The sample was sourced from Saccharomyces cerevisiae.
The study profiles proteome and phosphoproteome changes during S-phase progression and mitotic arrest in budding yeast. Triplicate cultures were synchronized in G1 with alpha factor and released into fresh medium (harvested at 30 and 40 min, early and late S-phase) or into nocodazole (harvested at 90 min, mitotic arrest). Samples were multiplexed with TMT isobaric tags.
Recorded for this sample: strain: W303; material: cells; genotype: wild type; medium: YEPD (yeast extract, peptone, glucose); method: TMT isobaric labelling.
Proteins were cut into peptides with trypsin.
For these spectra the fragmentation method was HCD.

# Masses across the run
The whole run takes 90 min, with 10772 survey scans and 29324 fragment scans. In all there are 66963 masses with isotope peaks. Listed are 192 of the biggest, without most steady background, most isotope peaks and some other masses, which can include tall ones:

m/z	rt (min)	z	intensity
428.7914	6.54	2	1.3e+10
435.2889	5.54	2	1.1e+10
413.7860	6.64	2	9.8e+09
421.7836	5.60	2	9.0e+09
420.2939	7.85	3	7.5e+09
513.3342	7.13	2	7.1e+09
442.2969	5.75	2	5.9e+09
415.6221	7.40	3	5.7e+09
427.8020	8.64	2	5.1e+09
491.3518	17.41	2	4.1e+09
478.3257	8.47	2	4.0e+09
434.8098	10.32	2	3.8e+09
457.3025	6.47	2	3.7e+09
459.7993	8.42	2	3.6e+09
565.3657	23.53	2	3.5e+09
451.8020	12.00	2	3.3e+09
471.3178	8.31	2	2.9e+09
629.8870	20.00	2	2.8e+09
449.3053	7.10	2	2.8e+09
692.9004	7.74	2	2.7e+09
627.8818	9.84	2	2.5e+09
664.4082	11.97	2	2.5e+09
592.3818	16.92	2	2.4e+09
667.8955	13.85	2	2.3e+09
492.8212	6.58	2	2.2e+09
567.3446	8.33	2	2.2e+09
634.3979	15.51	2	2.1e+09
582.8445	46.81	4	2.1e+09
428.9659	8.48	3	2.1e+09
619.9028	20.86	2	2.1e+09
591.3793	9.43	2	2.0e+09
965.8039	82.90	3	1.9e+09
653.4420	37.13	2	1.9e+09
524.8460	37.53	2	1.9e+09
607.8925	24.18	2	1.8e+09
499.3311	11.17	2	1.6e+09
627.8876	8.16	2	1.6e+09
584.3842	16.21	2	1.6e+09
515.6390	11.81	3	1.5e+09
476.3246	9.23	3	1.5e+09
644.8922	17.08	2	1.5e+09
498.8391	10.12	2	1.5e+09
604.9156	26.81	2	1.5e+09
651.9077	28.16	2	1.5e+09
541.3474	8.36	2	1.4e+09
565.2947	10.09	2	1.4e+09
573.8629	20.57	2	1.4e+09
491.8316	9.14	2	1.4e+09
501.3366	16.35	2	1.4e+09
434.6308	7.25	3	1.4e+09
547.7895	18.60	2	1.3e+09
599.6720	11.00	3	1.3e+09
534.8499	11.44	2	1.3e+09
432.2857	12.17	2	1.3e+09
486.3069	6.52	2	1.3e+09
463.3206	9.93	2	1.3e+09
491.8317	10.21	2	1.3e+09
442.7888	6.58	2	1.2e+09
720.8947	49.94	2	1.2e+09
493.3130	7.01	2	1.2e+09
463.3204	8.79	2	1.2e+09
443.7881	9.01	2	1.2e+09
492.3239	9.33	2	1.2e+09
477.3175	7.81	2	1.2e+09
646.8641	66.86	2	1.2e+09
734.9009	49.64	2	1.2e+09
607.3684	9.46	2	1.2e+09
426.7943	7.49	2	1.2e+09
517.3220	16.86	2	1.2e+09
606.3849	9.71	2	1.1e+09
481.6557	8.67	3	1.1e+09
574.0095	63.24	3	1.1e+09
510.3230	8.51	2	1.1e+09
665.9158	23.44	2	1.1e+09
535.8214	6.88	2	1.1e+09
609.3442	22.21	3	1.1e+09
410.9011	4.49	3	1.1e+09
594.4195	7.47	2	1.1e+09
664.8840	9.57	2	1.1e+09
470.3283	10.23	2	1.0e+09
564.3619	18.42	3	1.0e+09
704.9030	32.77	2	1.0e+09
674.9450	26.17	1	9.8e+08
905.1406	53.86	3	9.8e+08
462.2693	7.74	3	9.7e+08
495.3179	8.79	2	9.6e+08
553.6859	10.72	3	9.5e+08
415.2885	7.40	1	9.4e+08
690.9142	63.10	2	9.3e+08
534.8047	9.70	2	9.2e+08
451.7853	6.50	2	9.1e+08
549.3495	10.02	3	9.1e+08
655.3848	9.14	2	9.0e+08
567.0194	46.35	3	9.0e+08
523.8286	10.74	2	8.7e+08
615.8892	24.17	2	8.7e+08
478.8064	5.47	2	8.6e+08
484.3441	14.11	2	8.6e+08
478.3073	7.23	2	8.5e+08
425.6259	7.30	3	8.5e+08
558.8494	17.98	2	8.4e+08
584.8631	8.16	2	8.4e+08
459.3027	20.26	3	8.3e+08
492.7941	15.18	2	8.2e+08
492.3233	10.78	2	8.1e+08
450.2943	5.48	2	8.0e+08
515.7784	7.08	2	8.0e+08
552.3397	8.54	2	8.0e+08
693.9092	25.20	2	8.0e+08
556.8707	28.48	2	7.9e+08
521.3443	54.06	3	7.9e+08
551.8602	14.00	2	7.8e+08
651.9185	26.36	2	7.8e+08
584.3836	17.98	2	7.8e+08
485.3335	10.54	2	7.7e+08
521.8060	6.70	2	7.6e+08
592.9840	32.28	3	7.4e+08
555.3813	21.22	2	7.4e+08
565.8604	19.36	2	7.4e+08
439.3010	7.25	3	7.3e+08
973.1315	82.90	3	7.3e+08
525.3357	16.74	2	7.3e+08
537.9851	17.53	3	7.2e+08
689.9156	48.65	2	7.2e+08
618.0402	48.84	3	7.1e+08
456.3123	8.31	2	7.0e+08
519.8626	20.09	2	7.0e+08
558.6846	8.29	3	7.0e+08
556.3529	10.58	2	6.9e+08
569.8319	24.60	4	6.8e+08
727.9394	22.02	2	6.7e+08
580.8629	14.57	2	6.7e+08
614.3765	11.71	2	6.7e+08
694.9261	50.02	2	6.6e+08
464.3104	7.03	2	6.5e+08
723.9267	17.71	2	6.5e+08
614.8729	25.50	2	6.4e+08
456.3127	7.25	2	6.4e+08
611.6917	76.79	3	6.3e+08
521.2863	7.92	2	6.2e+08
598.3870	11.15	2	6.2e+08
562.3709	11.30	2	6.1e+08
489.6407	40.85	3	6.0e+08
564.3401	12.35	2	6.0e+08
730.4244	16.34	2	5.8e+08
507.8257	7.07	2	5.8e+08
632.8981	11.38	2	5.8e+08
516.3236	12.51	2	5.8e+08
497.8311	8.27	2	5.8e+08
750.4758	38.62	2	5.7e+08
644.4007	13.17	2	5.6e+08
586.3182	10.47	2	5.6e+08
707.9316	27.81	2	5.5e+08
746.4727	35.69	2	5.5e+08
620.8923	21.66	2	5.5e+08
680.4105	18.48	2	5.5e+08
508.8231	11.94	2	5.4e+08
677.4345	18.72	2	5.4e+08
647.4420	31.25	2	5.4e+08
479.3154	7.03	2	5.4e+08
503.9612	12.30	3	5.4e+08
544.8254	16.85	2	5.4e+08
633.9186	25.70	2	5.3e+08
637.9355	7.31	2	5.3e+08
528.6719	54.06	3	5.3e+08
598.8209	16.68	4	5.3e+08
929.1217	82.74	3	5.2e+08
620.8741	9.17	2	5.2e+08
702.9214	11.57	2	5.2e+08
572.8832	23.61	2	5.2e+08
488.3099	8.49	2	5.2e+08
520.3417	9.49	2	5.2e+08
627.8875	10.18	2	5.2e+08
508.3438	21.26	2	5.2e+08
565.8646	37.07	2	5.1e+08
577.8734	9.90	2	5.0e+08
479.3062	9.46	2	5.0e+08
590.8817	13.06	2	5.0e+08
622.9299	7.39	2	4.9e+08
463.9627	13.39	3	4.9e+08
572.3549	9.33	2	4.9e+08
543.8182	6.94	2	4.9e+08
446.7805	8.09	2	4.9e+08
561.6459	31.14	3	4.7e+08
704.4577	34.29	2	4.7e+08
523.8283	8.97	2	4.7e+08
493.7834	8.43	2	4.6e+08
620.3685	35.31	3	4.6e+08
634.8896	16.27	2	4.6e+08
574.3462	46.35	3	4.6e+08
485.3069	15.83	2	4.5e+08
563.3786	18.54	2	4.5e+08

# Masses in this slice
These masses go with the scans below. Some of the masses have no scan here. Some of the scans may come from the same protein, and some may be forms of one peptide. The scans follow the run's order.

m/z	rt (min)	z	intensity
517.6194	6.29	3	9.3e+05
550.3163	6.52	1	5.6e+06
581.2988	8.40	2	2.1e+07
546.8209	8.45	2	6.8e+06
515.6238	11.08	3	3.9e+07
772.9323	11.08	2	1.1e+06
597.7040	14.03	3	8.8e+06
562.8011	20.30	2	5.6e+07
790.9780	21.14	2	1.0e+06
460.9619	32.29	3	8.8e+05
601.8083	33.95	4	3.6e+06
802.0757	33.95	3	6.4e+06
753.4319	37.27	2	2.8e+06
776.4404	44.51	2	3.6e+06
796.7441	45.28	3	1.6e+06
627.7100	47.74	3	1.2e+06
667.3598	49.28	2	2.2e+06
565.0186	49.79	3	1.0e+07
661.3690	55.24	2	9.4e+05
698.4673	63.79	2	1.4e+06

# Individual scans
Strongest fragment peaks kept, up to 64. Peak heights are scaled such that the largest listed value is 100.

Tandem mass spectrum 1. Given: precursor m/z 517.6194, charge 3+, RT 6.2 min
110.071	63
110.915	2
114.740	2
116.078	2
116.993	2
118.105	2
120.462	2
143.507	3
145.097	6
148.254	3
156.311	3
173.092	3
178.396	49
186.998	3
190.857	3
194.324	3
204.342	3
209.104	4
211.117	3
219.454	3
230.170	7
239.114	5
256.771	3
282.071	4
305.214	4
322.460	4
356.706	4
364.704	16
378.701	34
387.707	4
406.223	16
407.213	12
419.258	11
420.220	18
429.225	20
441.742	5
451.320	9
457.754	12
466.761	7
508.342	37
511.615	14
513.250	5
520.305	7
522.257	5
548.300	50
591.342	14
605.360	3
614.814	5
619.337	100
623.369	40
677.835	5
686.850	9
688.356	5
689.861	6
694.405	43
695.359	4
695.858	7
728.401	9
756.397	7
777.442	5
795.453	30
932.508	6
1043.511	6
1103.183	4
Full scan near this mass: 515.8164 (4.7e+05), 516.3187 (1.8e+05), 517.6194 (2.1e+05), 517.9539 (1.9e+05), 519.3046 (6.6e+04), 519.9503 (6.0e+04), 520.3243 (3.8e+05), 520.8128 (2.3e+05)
Suggested sequence: [+304.2071]-NEAHTADGK[+304.2071] (99%)
Protein: Uncharacterized protein YML037C (YML037C, Q03703)
What each peak is: y1 at 451.320 | y2 at 508.342 | y3 at 623.369 | y4 at 694.405 | y5 at 795.453 | y6 at 932.508 | y6^2+ at 466.761 | b1 at 419.258 | b2 at 548.300 | b3 at 619.337 | b4 at 756.397 | b4^2+ at 378.701 | b5^2+ at 429.225 | b7 at 1043.511 | b7^2+ at 522.257 | y3-18 at 605.360 | y5-18 at 777.442 | y6-18^2+ at 457.754 | b5-18^2+ at 420.220 | b7-18^2+ at 513.250 | a2 at 520.305 | a3 at 591.342 | a4 at 728.401 | p-18^3+ at 511.615 | int(TA-28) at 145.097 | int(TA) at 173.092 | int(AH) at 209.104 | int(HT-28) at 211.117 | int(HT) at 239.114 | immonium H at 110.071 | intact tag at 305.214

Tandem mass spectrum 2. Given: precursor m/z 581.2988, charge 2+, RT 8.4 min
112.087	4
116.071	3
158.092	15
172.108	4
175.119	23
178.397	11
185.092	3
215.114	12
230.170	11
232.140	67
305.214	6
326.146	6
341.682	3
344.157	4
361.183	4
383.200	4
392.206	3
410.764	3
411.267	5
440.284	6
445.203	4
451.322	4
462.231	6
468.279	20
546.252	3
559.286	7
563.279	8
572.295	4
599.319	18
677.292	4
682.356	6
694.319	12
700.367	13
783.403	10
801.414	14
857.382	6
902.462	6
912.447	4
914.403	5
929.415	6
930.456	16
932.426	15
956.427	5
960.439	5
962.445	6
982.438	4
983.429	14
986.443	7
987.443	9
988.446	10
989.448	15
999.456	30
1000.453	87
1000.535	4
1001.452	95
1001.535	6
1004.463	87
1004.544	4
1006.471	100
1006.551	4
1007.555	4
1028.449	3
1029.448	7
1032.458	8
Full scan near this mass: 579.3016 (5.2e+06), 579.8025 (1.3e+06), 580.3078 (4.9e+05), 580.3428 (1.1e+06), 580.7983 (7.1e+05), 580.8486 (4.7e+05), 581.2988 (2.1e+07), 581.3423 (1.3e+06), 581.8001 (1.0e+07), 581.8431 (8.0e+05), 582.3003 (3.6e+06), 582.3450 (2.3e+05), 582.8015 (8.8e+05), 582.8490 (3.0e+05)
Suggested sequence: [+304.2071]-YMTTEGR (99%)
Protein: EKC/KEOPS complex subunit GON7 (GON7, P46984)
What each peak is: y1 at 175.119 | y2 at 232.140 | y3 at 361.183 | y4 at 462.231 | y5 at 563.279 | y6 at 694.319 | b1 at 468.279 | b2 at 599.319 | b3 at 700.367 | b4 at 801.414 | b5 at 930.456 | y1-17 at 158.092 | y2-17 at 215.114 | y3-17 at 344.157 | y4-17 at 445.203 | y5-17 at 546.252 | y6-17 at 677.292 | b3-18 at 682.356 | b4-18 at 783.403 | b5-18 at 912.447 | a1 at 440.284 | a5 at 902.462 | p-18^2+ at 572.295 | immonium R-17 at 112.087 | intact tag at 305.214

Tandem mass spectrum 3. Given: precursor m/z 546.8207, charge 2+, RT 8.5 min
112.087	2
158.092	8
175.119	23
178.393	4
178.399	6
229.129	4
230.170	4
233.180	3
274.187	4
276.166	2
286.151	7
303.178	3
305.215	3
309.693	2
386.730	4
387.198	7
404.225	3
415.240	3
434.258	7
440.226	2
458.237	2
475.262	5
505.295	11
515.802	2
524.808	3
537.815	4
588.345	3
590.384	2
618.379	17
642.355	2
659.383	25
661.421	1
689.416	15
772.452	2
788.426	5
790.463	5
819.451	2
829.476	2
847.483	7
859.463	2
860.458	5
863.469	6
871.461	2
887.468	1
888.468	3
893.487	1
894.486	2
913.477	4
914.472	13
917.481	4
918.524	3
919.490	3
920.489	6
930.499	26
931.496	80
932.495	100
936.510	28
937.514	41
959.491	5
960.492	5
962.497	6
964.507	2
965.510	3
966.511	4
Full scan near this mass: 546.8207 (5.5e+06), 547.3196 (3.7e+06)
Suggested sequence: [+304.2071]-EALATGAR (99%)
Protein: Saccharopine dehydrogenase [NAD(+), L-lysine-forming] (LYS1, P38998)
What each peak is: y1 at 175.119 | y3 at 303.178 | y4 at 404.225 | y5 at 475.262 | y6 at 588.345 | y7 at 659.383 | b1 at 434.258 | b2 at 505.295 | b3 at 618.379 | b4 at 689.416 | b5 at 790.463 | b6 at 847.483 | b7 at 918.524 | y1-17 at 158.092 | y2-17 at 229.129 | y3-17 at 286.151 | y4-17 at 387.198 | y5-17 at 458.237 | y7-17 at 642.355 | b5-18 at 772.452 | b6-18 at 829.476 | a3 at 590.384 | a4 at 661.421 | p-18^2+ at 537.815 | immonium R-17 at 112.087 | intact tag at 305.215

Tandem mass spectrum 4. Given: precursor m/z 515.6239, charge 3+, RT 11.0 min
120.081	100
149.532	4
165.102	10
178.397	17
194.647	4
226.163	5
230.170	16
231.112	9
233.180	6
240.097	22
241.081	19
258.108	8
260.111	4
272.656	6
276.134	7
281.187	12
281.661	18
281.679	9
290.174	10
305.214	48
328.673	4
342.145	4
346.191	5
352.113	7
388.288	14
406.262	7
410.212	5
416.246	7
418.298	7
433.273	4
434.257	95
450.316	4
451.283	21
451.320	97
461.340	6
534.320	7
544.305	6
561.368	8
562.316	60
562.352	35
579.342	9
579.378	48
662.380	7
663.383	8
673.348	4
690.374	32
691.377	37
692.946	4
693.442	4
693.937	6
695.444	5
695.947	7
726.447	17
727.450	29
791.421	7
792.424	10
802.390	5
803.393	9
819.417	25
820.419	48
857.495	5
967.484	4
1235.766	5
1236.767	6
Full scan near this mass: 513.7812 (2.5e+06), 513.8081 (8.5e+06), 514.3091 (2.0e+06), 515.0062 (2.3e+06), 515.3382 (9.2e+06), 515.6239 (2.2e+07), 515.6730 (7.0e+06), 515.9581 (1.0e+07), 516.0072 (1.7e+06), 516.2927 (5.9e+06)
Suggested sequence: [+304.2071]-EQQEFQK[+304.2071] (99%)
Protein: Mitochondrial import inner membrane translocase subunit TIM9 (TIM9, O74700)
What each peak is: y1 at 451.320 | y1^2+ at 226.163 | y2 at 579.378 | y3 at 726.447 | b1 at 434.257 | b2 at 562.316 | b3 at 690.374 | b4 at 819.417 | y2-18 at 561.368 | y2-17 at 562.352 | y2-17^2+ at 281.679 | b2-18 at 544.305 | b3-17 at 673.348 | b4-17 at 802.390 | a1 at 406.262 | a2 at 534.320 | a3 at 662.380 | a4 at 791.421 | int(QE-18) at 240.097 | int(QE) at 258.108 | int(FQ) at 276.134 | immonium F at 120.081 | intact tag at 305.214

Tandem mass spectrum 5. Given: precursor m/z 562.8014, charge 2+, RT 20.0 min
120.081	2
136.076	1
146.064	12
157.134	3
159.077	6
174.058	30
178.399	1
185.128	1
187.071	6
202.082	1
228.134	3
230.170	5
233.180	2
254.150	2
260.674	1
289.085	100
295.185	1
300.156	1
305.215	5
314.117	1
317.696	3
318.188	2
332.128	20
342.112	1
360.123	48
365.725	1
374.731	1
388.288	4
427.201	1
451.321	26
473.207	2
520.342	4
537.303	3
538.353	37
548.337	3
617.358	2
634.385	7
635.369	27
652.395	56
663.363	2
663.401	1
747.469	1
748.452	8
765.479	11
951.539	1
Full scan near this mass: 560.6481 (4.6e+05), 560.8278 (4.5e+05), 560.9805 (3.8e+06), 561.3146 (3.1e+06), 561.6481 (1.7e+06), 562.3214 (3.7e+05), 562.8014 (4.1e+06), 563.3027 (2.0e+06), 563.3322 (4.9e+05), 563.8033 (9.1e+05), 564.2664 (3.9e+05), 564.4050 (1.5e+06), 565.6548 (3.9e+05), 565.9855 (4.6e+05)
Suggested sequence: [+42.0106]-MDALNSK[+304.2071] (99%)
Protein: Mitochondrial import inner membrane translocase subunit TIM9 (TIM9, O74700)
What each peak is: y1 at 451.321 | y2 at 538.353 | y3 at 652.395 | y4 at 765.479 | y6 at 951.539 | b1 at 174.058 | b2 at 289.085 | b3 at 360.123 | b4 at 473.207 | y2-18 at 520.342 | y3-18 at 634.385 | y3-17 at 635.369 | y4-18 at 747.469 | y4-17 at 748.452 | y4-17^2+ at 374.731 | b3-18 at 342.112 | a1 at 146.064 | a3 at 332.128 | int(AL-28) at 157.134 | int(DA-28) at 159.077 | int(AL) at 185.128 | int(DA) at 187.071 | int(NS) at 202.082 | int(LN) at 228.134 | int(DAL) at 300.156 | intact tag at 305.215

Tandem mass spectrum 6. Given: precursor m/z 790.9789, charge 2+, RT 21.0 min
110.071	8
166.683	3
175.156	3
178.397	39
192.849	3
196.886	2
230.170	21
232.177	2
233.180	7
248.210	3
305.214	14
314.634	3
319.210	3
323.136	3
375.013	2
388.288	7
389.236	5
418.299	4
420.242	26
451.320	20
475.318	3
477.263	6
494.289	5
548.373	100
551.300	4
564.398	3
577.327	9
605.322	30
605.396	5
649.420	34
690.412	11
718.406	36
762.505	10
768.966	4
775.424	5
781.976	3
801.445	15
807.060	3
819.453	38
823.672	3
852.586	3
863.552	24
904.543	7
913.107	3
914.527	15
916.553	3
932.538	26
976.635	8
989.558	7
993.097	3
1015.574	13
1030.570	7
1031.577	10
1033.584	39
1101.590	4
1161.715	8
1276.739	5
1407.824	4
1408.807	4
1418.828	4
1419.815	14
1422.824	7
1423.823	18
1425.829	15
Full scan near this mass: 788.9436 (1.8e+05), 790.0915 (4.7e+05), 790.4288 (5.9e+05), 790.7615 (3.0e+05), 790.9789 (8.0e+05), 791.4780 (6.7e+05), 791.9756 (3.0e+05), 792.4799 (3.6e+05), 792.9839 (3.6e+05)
Suggested sequence: [+304.2071]-DGQITITPK[+304.2071] (99%)
Protein: Valine--tRNA ligase, mitochondrial (VAS1, P07806)
What each peak is: y1 at 451.320 | y2 at 548.373 | y3 at 649.420 | y4 at 762.505 | y5 at 863.552 | y6 at 976.635 | y8 at 1161.715 | b1 at 420.242 | b2 at 477.263 | b3 at 605.322 | b4 at 718.406 | b5 at 819.453 | b6 at 932.538 | b7 at 1033.584 | b5-18 at 801.445 | b6-18 at 914.527 | b7-18 at 1015.574 | a3 at 577.327 | a4 at 690.412 | a6 at 904.543 | p-18^2+ at 781.976 | intact tag at 305.214

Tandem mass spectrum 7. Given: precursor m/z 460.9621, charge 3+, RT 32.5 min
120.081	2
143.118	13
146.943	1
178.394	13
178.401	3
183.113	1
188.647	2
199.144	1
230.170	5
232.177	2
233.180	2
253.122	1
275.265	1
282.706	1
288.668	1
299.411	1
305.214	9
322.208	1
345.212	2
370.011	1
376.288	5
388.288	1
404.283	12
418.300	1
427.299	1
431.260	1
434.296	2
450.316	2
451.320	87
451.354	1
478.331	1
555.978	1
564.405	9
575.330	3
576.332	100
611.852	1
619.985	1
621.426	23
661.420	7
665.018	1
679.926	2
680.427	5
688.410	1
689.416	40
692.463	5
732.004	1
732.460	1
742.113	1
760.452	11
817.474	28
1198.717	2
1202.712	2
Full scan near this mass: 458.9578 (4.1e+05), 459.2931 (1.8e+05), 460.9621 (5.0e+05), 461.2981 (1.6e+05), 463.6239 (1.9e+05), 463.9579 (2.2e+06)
Suggested sequence: [+304.2071]-VGDLAGIK[+304.2071] (99%)
Protein: Alcohol dehydrogenase 3, mitochondrial (ADH3, P07246)
What each peak is: y1 at 451.320 | y2 at 564.405 | y2^2+ at 282.706 | y3 at 621.426 | y4 at 692.463 | b1 at 404.283 | b3 at 576.332 | b4 at 689.416 | b5 at 760.452 | b6 at 817.474 | y1-17 at 434.296 | a1 at 376.288 | a4 at 661.420 | a5 at 732.460 | intact tag at 305.214

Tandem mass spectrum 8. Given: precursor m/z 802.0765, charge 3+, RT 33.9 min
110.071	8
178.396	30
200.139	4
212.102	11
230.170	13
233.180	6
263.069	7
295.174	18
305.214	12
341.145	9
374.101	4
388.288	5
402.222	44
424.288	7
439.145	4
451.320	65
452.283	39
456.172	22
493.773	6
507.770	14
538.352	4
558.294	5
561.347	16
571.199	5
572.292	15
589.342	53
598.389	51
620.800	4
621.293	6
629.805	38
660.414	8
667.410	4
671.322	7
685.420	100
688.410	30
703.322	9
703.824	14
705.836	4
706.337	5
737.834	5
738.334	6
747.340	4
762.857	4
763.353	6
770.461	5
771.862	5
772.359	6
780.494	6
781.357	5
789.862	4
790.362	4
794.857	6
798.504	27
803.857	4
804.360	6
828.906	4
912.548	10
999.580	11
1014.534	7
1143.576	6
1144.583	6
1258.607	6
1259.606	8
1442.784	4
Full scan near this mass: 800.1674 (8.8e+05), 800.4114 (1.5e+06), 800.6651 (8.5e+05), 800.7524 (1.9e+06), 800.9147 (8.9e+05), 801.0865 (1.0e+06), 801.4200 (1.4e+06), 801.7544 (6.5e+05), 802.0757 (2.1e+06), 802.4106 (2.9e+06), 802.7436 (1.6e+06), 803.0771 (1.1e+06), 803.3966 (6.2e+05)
Suggested sequence: [+304.2071]-FHVDPNEDM[+15.9949]SNLSFK[+304.2071] (99%)
Protein: Coupling of ubiquitin conjugation to ER degradation protein 1 (CUE1, A6ZMX9)
What each peak is: y1 at 451.320 | y2 at 598.389 | y3 at 685.420 | y4 at 798.504 | y5 at 912.548 | y6 at 999.580 | b1 at 452.283 | b2 at 589.342 | b2^2+ at 295.174 | b3 at 688.410 | b4^2+ at 402.222 | b6 at 1014.534 | b6^2+ at 507.770 | b7 at 1143.576 | b7^2+ at 572.292 | b8 at 1258.607 | b8^2+ at 629.805 | b9^2+ at 703.322 | b11^2+ at 803.857 | y3-18 at 667.410 | y4-18 at 780.494 | b8-18^2+ at 620.800 | b8-17^2+ at 621.293 | b10-18^2+ at 737.834 | b11-18^2+ at 794.857 | a1 at 424.288 | a2 at 561.347 | a3 at 660.414 | int(PN) at 212.102 | int(DM[+15.9949]) at 263.069 | int(PNE) at 341.145 | int(DPNE) at 456.172 | immonium H at 110.071 | intact tag at 305.214 | b9^2+ isotope at 703.824 | b10-18^2+ isotope at 738.334 | b11^2+ isotope at 804.360 | b7 isotope at 1144.583 | b8 isotope at 1259.606

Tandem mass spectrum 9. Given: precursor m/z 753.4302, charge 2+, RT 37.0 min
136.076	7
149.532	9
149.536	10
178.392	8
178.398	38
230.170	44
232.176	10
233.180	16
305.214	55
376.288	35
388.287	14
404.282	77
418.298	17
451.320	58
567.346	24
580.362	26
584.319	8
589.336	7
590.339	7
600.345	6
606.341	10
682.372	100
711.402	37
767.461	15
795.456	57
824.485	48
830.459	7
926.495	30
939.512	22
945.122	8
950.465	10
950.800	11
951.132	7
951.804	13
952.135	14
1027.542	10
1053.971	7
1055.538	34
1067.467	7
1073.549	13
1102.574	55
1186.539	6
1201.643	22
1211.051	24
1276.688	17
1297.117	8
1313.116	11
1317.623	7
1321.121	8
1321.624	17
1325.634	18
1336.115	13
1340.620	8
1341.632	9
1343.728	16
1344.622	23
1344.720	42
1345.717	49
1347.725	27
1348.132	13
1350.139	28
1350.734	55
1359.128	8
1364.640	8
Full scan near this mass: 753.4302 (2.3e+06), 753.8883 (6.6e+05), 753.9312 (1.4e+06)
Suggested sequence: [+304.2071]-VYDLMEK[+304.2071] (99%)
Protein: Alcohol dehydrogenase 3, mitochondrial (ADH3, P07246)
What each peak is: y1 at 451.320 | y2 at 580.362 | y3 at 711.402 | y4 at 824.485 | y5 at 939.512 | y6 at 1102.574 | b1 at 404.282 | b2 at 567.346 | b3 at 682.372 | b4 at 795.456 | b5 at 926.495 | b6 at 1055.538 | a1 at 376.288 | a4 at 767.461 | a6 at 1027.542 | immonium Y at 136.076 | intact tag at 305.214

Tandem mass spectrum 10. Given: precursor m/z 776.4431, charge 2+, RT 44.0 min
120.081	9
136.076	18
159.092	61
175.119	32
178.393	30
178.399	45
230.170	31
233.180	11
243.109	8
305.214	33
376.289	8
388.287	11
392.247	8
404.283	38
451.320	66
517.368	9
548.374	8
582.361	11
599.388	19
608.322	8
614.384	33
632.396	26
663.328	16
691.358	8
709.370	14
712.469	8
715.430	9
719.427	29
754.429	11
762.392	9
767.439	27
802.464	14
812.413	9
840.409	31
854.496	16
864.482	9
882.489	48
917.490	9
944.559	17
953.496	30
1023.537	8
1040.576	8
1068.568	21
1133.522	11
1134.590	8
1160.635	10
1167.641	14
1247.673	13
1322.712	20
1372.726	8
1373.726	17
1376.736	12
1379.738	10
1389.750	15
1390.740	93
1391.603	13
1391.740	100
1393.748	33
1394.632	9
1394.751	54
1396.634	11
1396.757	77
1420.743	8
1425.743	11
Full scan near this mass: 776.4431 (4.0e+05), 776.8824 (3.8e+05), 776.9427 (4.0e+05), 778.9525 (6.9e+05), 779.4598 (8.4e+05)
Suggested sequence: [+304.2071]-SSETMIPTLLR (85%)
Protein: Antisense of depressing factor protein 1 (ADF1, Q2V2Q1)
What each peak is: y1 at 175.119 | y5 at 599.388 | y6 at 712.469 | y8 at 944.559 | y10 at 1160.635 | b1 at 392.247 | b3 at 608.322 | b4 at 709.370 | b5 at 840.409 | b6 at 953.496 | y5-17 at 582.361 | b4-18 at 691.358 | a5 at 812.413 | p-18^2+ at 767.439 | intact tag at 305.214

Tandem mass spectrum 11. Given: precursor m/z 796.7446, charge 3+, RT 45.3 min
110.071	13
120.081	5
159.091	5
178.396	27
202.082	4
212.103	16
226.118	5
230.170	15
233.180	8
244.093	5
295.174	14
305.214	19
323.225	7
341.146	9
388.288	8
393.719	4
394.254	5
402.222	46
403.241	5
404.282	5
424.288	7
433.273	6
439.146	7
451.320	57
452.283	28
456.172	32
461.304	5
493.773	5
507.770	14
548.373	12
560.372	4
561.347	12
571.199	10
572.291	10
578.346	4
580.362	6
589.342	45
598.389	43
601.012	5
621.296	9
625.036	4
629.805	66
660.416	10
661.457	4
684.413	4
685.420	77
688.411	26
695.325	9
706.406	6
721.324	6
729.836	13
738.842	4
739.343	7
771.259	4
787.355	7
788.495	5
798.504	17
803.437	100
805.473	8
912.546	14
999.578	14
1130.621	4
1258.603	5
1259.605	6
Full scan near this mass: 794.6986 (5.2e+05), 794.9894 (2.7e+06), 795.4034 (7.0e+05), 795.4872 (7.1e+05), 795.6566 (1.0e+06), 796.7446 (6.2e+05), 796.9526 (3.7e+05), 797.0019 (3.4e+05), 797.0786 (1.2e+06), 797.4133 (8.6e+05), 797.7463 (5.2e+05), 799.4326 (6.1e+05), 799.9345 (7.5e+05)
Against scan 8, the neutral mass is about 16.00 Da lighter. Shared peaks include scan 8's b8, b8^2+, y1, y2, y3, y4, y5 and y6. Moved by the same mass, divided by the ion's charge: scan 8's b9^2+ to 695.325.
Suggested sequence: [+304.2071]-FHVDPNEDMSNLSFK[+304.2071] (99%)
Protein: Coupling of ubiquitin conjugation to ER degradation protein 1 (CUE1, A6ZMX9)
What each peak is: y1 at 451.320 | y2 at 598.389 | y3 at 685.420 | y4 at 798.504 | y5 at 912.546 | y6 at 999.578 | y7 at 1130.621 | b1 at 452.283 | b2 at 589.342 | b2^2+ at 295.174 | b3 at 688.411 | b4 at 803.437 | b4^2+ at 402.222 | b6^2+ at 507.770 | b7^2+ at 572.291 | b8 at 1258.603 | b8^2+ at 629.805 | b9^2+ at 695.325 | b10^2+ at 738.842 | b8-17^2+ at 621.296 | b10-18^2+ at 729.836 | b11-17^2+ at 787.355 | a1 at 424.288 | a2 at 561.347 | a3 at 660.416 | int(SN) at 202.082 | int(PN) at 212.103 | int(NE) at 244.093 | int(PNE) at 341.146 | int(DPNE) at 456.172 | immonium H at 110.071 | immonium F at 120.081 | intact tag at 305.214 | b10^2+ isotope at 739.343 | b8 isotope at 1259.605

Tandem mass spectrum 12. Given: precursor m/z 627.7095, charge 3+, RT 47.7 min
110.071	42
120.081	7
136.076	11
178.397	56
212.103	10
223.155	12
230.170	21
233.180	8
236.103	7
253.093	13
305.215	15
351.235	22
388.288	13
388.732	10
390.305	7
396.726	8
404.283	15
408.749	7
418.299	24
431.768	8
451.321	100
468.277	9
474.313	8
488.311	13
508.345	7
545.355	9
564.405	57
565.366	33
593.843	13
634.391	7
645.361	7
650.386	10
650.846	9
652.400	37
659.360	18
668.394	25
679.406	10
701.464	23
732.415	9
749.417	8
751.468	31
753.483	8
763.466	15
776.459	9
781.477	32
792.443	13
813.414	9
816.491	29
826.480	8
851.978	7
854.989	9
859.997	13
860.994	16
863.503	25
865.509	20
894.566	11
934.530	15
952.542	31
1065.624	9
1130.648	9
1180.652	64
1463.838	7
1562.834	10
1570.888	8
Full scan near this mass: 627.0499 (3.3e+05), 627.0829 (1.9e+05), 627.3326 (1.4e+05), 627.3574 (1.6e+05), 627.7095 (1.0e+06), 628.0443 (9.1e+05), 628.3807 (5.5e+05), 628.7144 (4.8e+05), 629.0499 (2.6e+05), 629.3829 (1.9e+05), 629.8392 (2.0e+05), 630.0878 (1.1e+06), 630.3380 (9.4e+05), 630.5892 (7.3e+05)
Suggested sequence: [+304.2071]-LFSVNSIDHIK[+304.2071] (99%)
Protein: SAGA complex/transcription factor TFIID complex subunit TAF5 (TAF5, P38129)
What each peak is: y1 at 451.321 | y2 at 564.405 | y3 at 701.464 | y3^2+ at 351.235 | y4 at 816.491 | y4^2+ at 408.749 | y7 at 1130.648 | y10^2+ at 732.415 | b1 at 418.299 | b2 at 565.366 | b3 at 652.400 | b4 at 751.468 | b5 at 865.509 | b6 at 952.542 | b7 at 1065.624 | b8 at 1180.652 | b9^2+ at 659.360 | b3-18 at 634.391 | b6-18 at 934.530 | b9-17^2+ at 650.846 | a1 at 390.305 | int(DH) at 253.093 | immonium H at 110.071 | immonium F at 120.081 | intact tag at 305.215

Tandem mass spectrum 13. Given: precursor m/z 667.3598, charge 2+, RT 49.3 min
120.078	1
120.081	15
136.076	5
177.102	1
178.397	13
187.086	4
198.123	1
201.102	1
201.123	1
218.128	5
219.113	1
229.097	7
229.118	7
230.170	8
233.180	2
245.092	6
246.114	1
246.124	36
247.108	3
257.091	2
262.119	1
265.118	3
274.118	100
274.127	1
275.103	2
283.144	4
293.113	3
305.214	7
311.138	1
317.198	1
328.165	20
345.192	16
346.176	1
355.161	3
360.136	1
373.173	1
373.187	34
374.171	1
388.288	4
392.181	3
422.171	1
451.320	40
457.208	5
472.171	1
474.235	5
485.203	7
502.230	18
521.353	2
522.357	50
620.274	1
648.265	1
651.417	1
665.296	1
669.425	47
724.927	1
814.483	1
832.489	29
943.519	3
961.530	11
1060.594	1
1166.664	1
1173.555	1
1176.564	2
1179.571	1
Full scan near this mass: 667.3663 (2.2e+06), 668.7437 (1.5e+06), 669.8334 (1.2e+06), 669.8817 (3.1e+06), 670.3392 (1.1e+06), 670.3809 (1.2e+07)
Suggested sequence: no peptide assigned

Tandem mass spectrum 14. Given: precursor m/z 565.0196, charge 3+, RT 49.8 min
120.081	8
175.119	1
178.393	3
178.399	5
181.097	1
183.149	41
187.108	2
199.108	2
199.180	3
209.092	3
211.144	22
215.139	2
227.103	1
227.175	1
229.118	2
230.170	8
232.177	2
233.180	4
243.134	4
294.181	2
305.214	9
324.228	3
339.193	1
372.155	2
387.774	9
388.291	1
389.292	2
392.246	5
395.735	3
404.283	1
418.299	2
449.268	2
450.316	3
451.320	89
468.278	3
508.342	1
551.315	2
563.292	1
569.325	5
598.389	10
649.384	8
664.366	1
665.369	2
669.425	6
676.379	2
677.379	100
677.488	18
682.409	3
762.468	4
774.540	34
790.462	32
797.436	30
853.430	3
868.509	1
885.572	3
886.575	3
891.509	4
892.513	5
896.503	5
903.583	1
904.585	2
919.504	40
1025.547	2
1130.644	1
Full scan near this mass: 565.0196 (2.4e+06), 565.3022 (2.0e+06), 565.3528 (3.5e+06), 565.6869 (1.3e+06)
Suggested sequence: [+304.2071]-SGDIIEPLLK[+304.2071] (99%)
Protein: Valine--tRNA ligase, mitochondrial (VAS1, P07806)
What each peak is: y1 at 451.320 | y3 at 677.488 | y4 at 774.540 | y4^2+ at 387.774 | y5 at 903.583 | b1 at 392.246 | b2 at 449.268 | b4 at 677.379 | b5 at 790.462 | b6 at 919.504 | y5-18 at 885.572 | a4 at 649.384 | a5 at 762.468 | a6 at 891.509 | int(PL-28) at 183.149 | int(EP-28) at 199.108 | int(II-28) at 199.180 | int(EP-18) at 209.092 | int(PL) at 211.144 | int(IE-28) at 215.139 | int(EP) at 227.103 | int(II) at 227.175 | int(DI) at 229.118 | int(IE) at 243.134 | int(PLL) at 324.228 | intact tag at 305.214

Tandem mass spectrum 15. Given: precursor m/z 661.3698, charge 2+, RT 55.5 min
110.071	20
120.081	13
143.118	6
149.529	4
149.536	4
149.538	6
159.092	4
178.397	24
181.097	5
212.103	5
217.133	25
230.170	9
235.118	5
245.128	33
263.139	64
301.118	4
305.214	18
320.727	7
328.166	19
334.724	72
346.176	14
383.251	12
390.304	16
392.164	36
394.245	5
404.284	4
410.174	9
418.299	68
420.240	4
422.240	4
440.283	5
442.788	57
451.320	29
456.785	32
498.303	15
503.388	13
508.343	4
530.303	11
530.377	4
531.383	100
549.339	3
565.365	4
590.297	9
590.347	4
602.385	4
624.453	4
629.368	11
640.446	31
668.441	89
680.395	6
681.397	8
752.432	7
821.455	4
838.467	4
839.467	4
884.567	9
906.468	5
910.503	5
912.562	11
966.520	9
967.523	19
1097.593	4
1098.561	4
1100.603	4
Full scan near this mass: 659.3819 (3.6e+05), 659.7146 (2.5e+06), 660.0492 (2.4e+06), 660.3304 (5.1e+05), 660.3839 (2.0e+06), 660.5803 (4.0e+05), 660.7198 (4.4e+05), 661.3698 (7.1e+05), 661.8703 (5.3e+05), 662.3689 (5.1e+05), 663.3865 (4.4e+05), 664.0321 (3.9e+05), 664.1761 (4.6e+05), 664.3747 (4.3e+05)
Suggested sequence: [+304.2071]-LIHPFM[+15.9949]PF (99%)
Protein: Valine--tRNA ligase, mitochondrial (VAS1, P07806)
What each peak is: y2 at 263.139 | y3 at 410.174 | b1 at 418.299 | b2 at 531.383 | b3 at 668.441 | b4^2+ at 383.251 | b5 at 912.562 | b5^2+ at 456.785 | b6^2+ at 530.303 | y2-18 at 245.128 | y3-64 at 346.176 | y3-18 at 392.164 | y5-64 at 590.297 | a1 at 390.304 | a2 at 503.388 | a3 at 640.446 | a5 at 884.567 | p-64^2+ at 629.368 | int(HP) at 235.118 | immonium H at 110.071 | immonium F at 120.081 | intact tag at 305.214

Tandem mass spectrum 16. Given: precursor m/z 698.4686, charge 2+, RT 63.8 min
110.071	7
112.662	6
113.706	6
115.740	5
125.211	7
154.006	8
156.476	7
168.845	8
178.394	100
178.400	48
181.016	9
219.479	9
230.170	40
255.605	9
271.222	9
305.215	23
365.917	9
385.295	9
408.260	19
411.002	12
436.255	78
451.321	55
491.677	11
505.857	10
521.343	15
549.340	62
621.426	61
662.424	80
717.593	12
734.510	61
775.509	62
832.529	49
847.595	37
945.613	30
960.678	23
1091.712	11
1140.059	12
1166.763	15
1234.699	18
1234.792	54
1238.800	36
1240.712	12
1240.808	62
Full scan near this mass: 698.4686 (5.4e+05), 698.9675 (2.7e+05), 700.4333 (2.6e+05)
Suggested sequence: [+304.2071]-MILLGLK[+304.2071] (99%)
Protein: Valine--tRNA ligase, mitochondrial (VAS1, P07806)
What each peak is: y1 at 451.321 | y3 at 621.426 | y4 at 734.510 | y5 at 847.595 | y6 at 960.678 | b1 at 436.255 | b2 at 549.340 | b3 at 662.424 | b4 at 775.509 | b5 at 832.529 | b6 at 945.613 | a1 at 408.260 | a2 at 521.343 | intact tag at 305.215

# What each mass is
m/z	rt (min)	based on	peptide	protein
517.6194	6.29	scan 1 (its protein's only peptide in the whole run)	[+304.2071]-NEAHTADGK[+304.2071]	YML037C (rests on one peptide)
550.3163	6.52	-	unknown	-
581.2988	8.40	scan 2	[+304.2071]-YMTTEGR	GON7
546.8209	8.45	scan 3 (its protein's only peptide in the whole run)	[+304.2071]-EALATGAR	LYS1 (rests on one peptide)
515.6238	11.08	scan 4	[+304.2071]-EQQEFQK[+304.2071]	TIM9
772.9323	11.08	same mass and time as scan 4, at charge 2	[+304.2071]-EQQEFQK[+304.2071]	TIM9
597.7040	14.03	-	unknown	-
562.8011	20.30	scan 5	[+42.0106]-MDALNSK[+304.2071]	TIM9
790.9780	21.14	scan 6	[+304.2071]-DGQITITPK[+304.2071]	VAS1
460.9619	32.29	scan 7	[+304.2071]-VGDLAGIK[+304.2071]	ADH3
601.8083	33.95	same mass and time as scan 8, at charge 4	[+304.2071]-FHVDPNEDM[+15.9949]SNLSFK[+304.2071]	CUE1
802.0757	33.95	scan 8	[+304.2071]-FHVDPNEDM[+15.9949]SNLSFK[+304.2071]	CUE1
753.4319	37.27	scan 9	[+304.2071]-VYDLMEK[+304.2071]	ADH3
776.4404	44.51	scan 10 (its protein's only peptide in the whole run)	[+304.2071]-SSETMIPTLLR	ADF1 (rests on one peptide)
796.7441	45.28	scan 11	[+304.2071]-FHVDPNEDMSNLSFK[+304.2071]	CUE1
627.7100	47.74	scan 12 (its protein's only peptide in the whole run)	[+304.2071]-LFSVNSIDHIK[+304.2071]	TAF5 (rests on one peptide)
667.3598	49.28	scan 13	unknown	-
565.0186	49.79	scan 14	[+304.2071]-SGDIIEPLLK[+304.2071]	VAS1
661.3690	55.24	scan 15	[+304.2071]-LIHPFM[+15.9949]PF	VAS1
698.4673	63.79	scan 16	[+304.2071]-MILLGLK[+304.2071]	VAS1

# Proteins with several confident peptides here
- Scans 4 and 5: 2 peptides of Mitochondrial import inner membrane translocase subunit TIM9 (TIM9, O74700). These scans cover residues 1-14 of its 87 residues.
- Scans 6, 14, 15 and 16: 4 peptides of Valine--tRNA ligase, mitochondrial (VAS1, P07806). These scans cover residues 512-521, 541-549, 674-680 and 899-906 of its 1104 residues.
- Scans 7 and 9: 2 peptides of Alcohol dehydrogenase 3, mitochondrial (ADH3, P07246). These scans cover residues 112-119 and 356-362 of its 375 residues.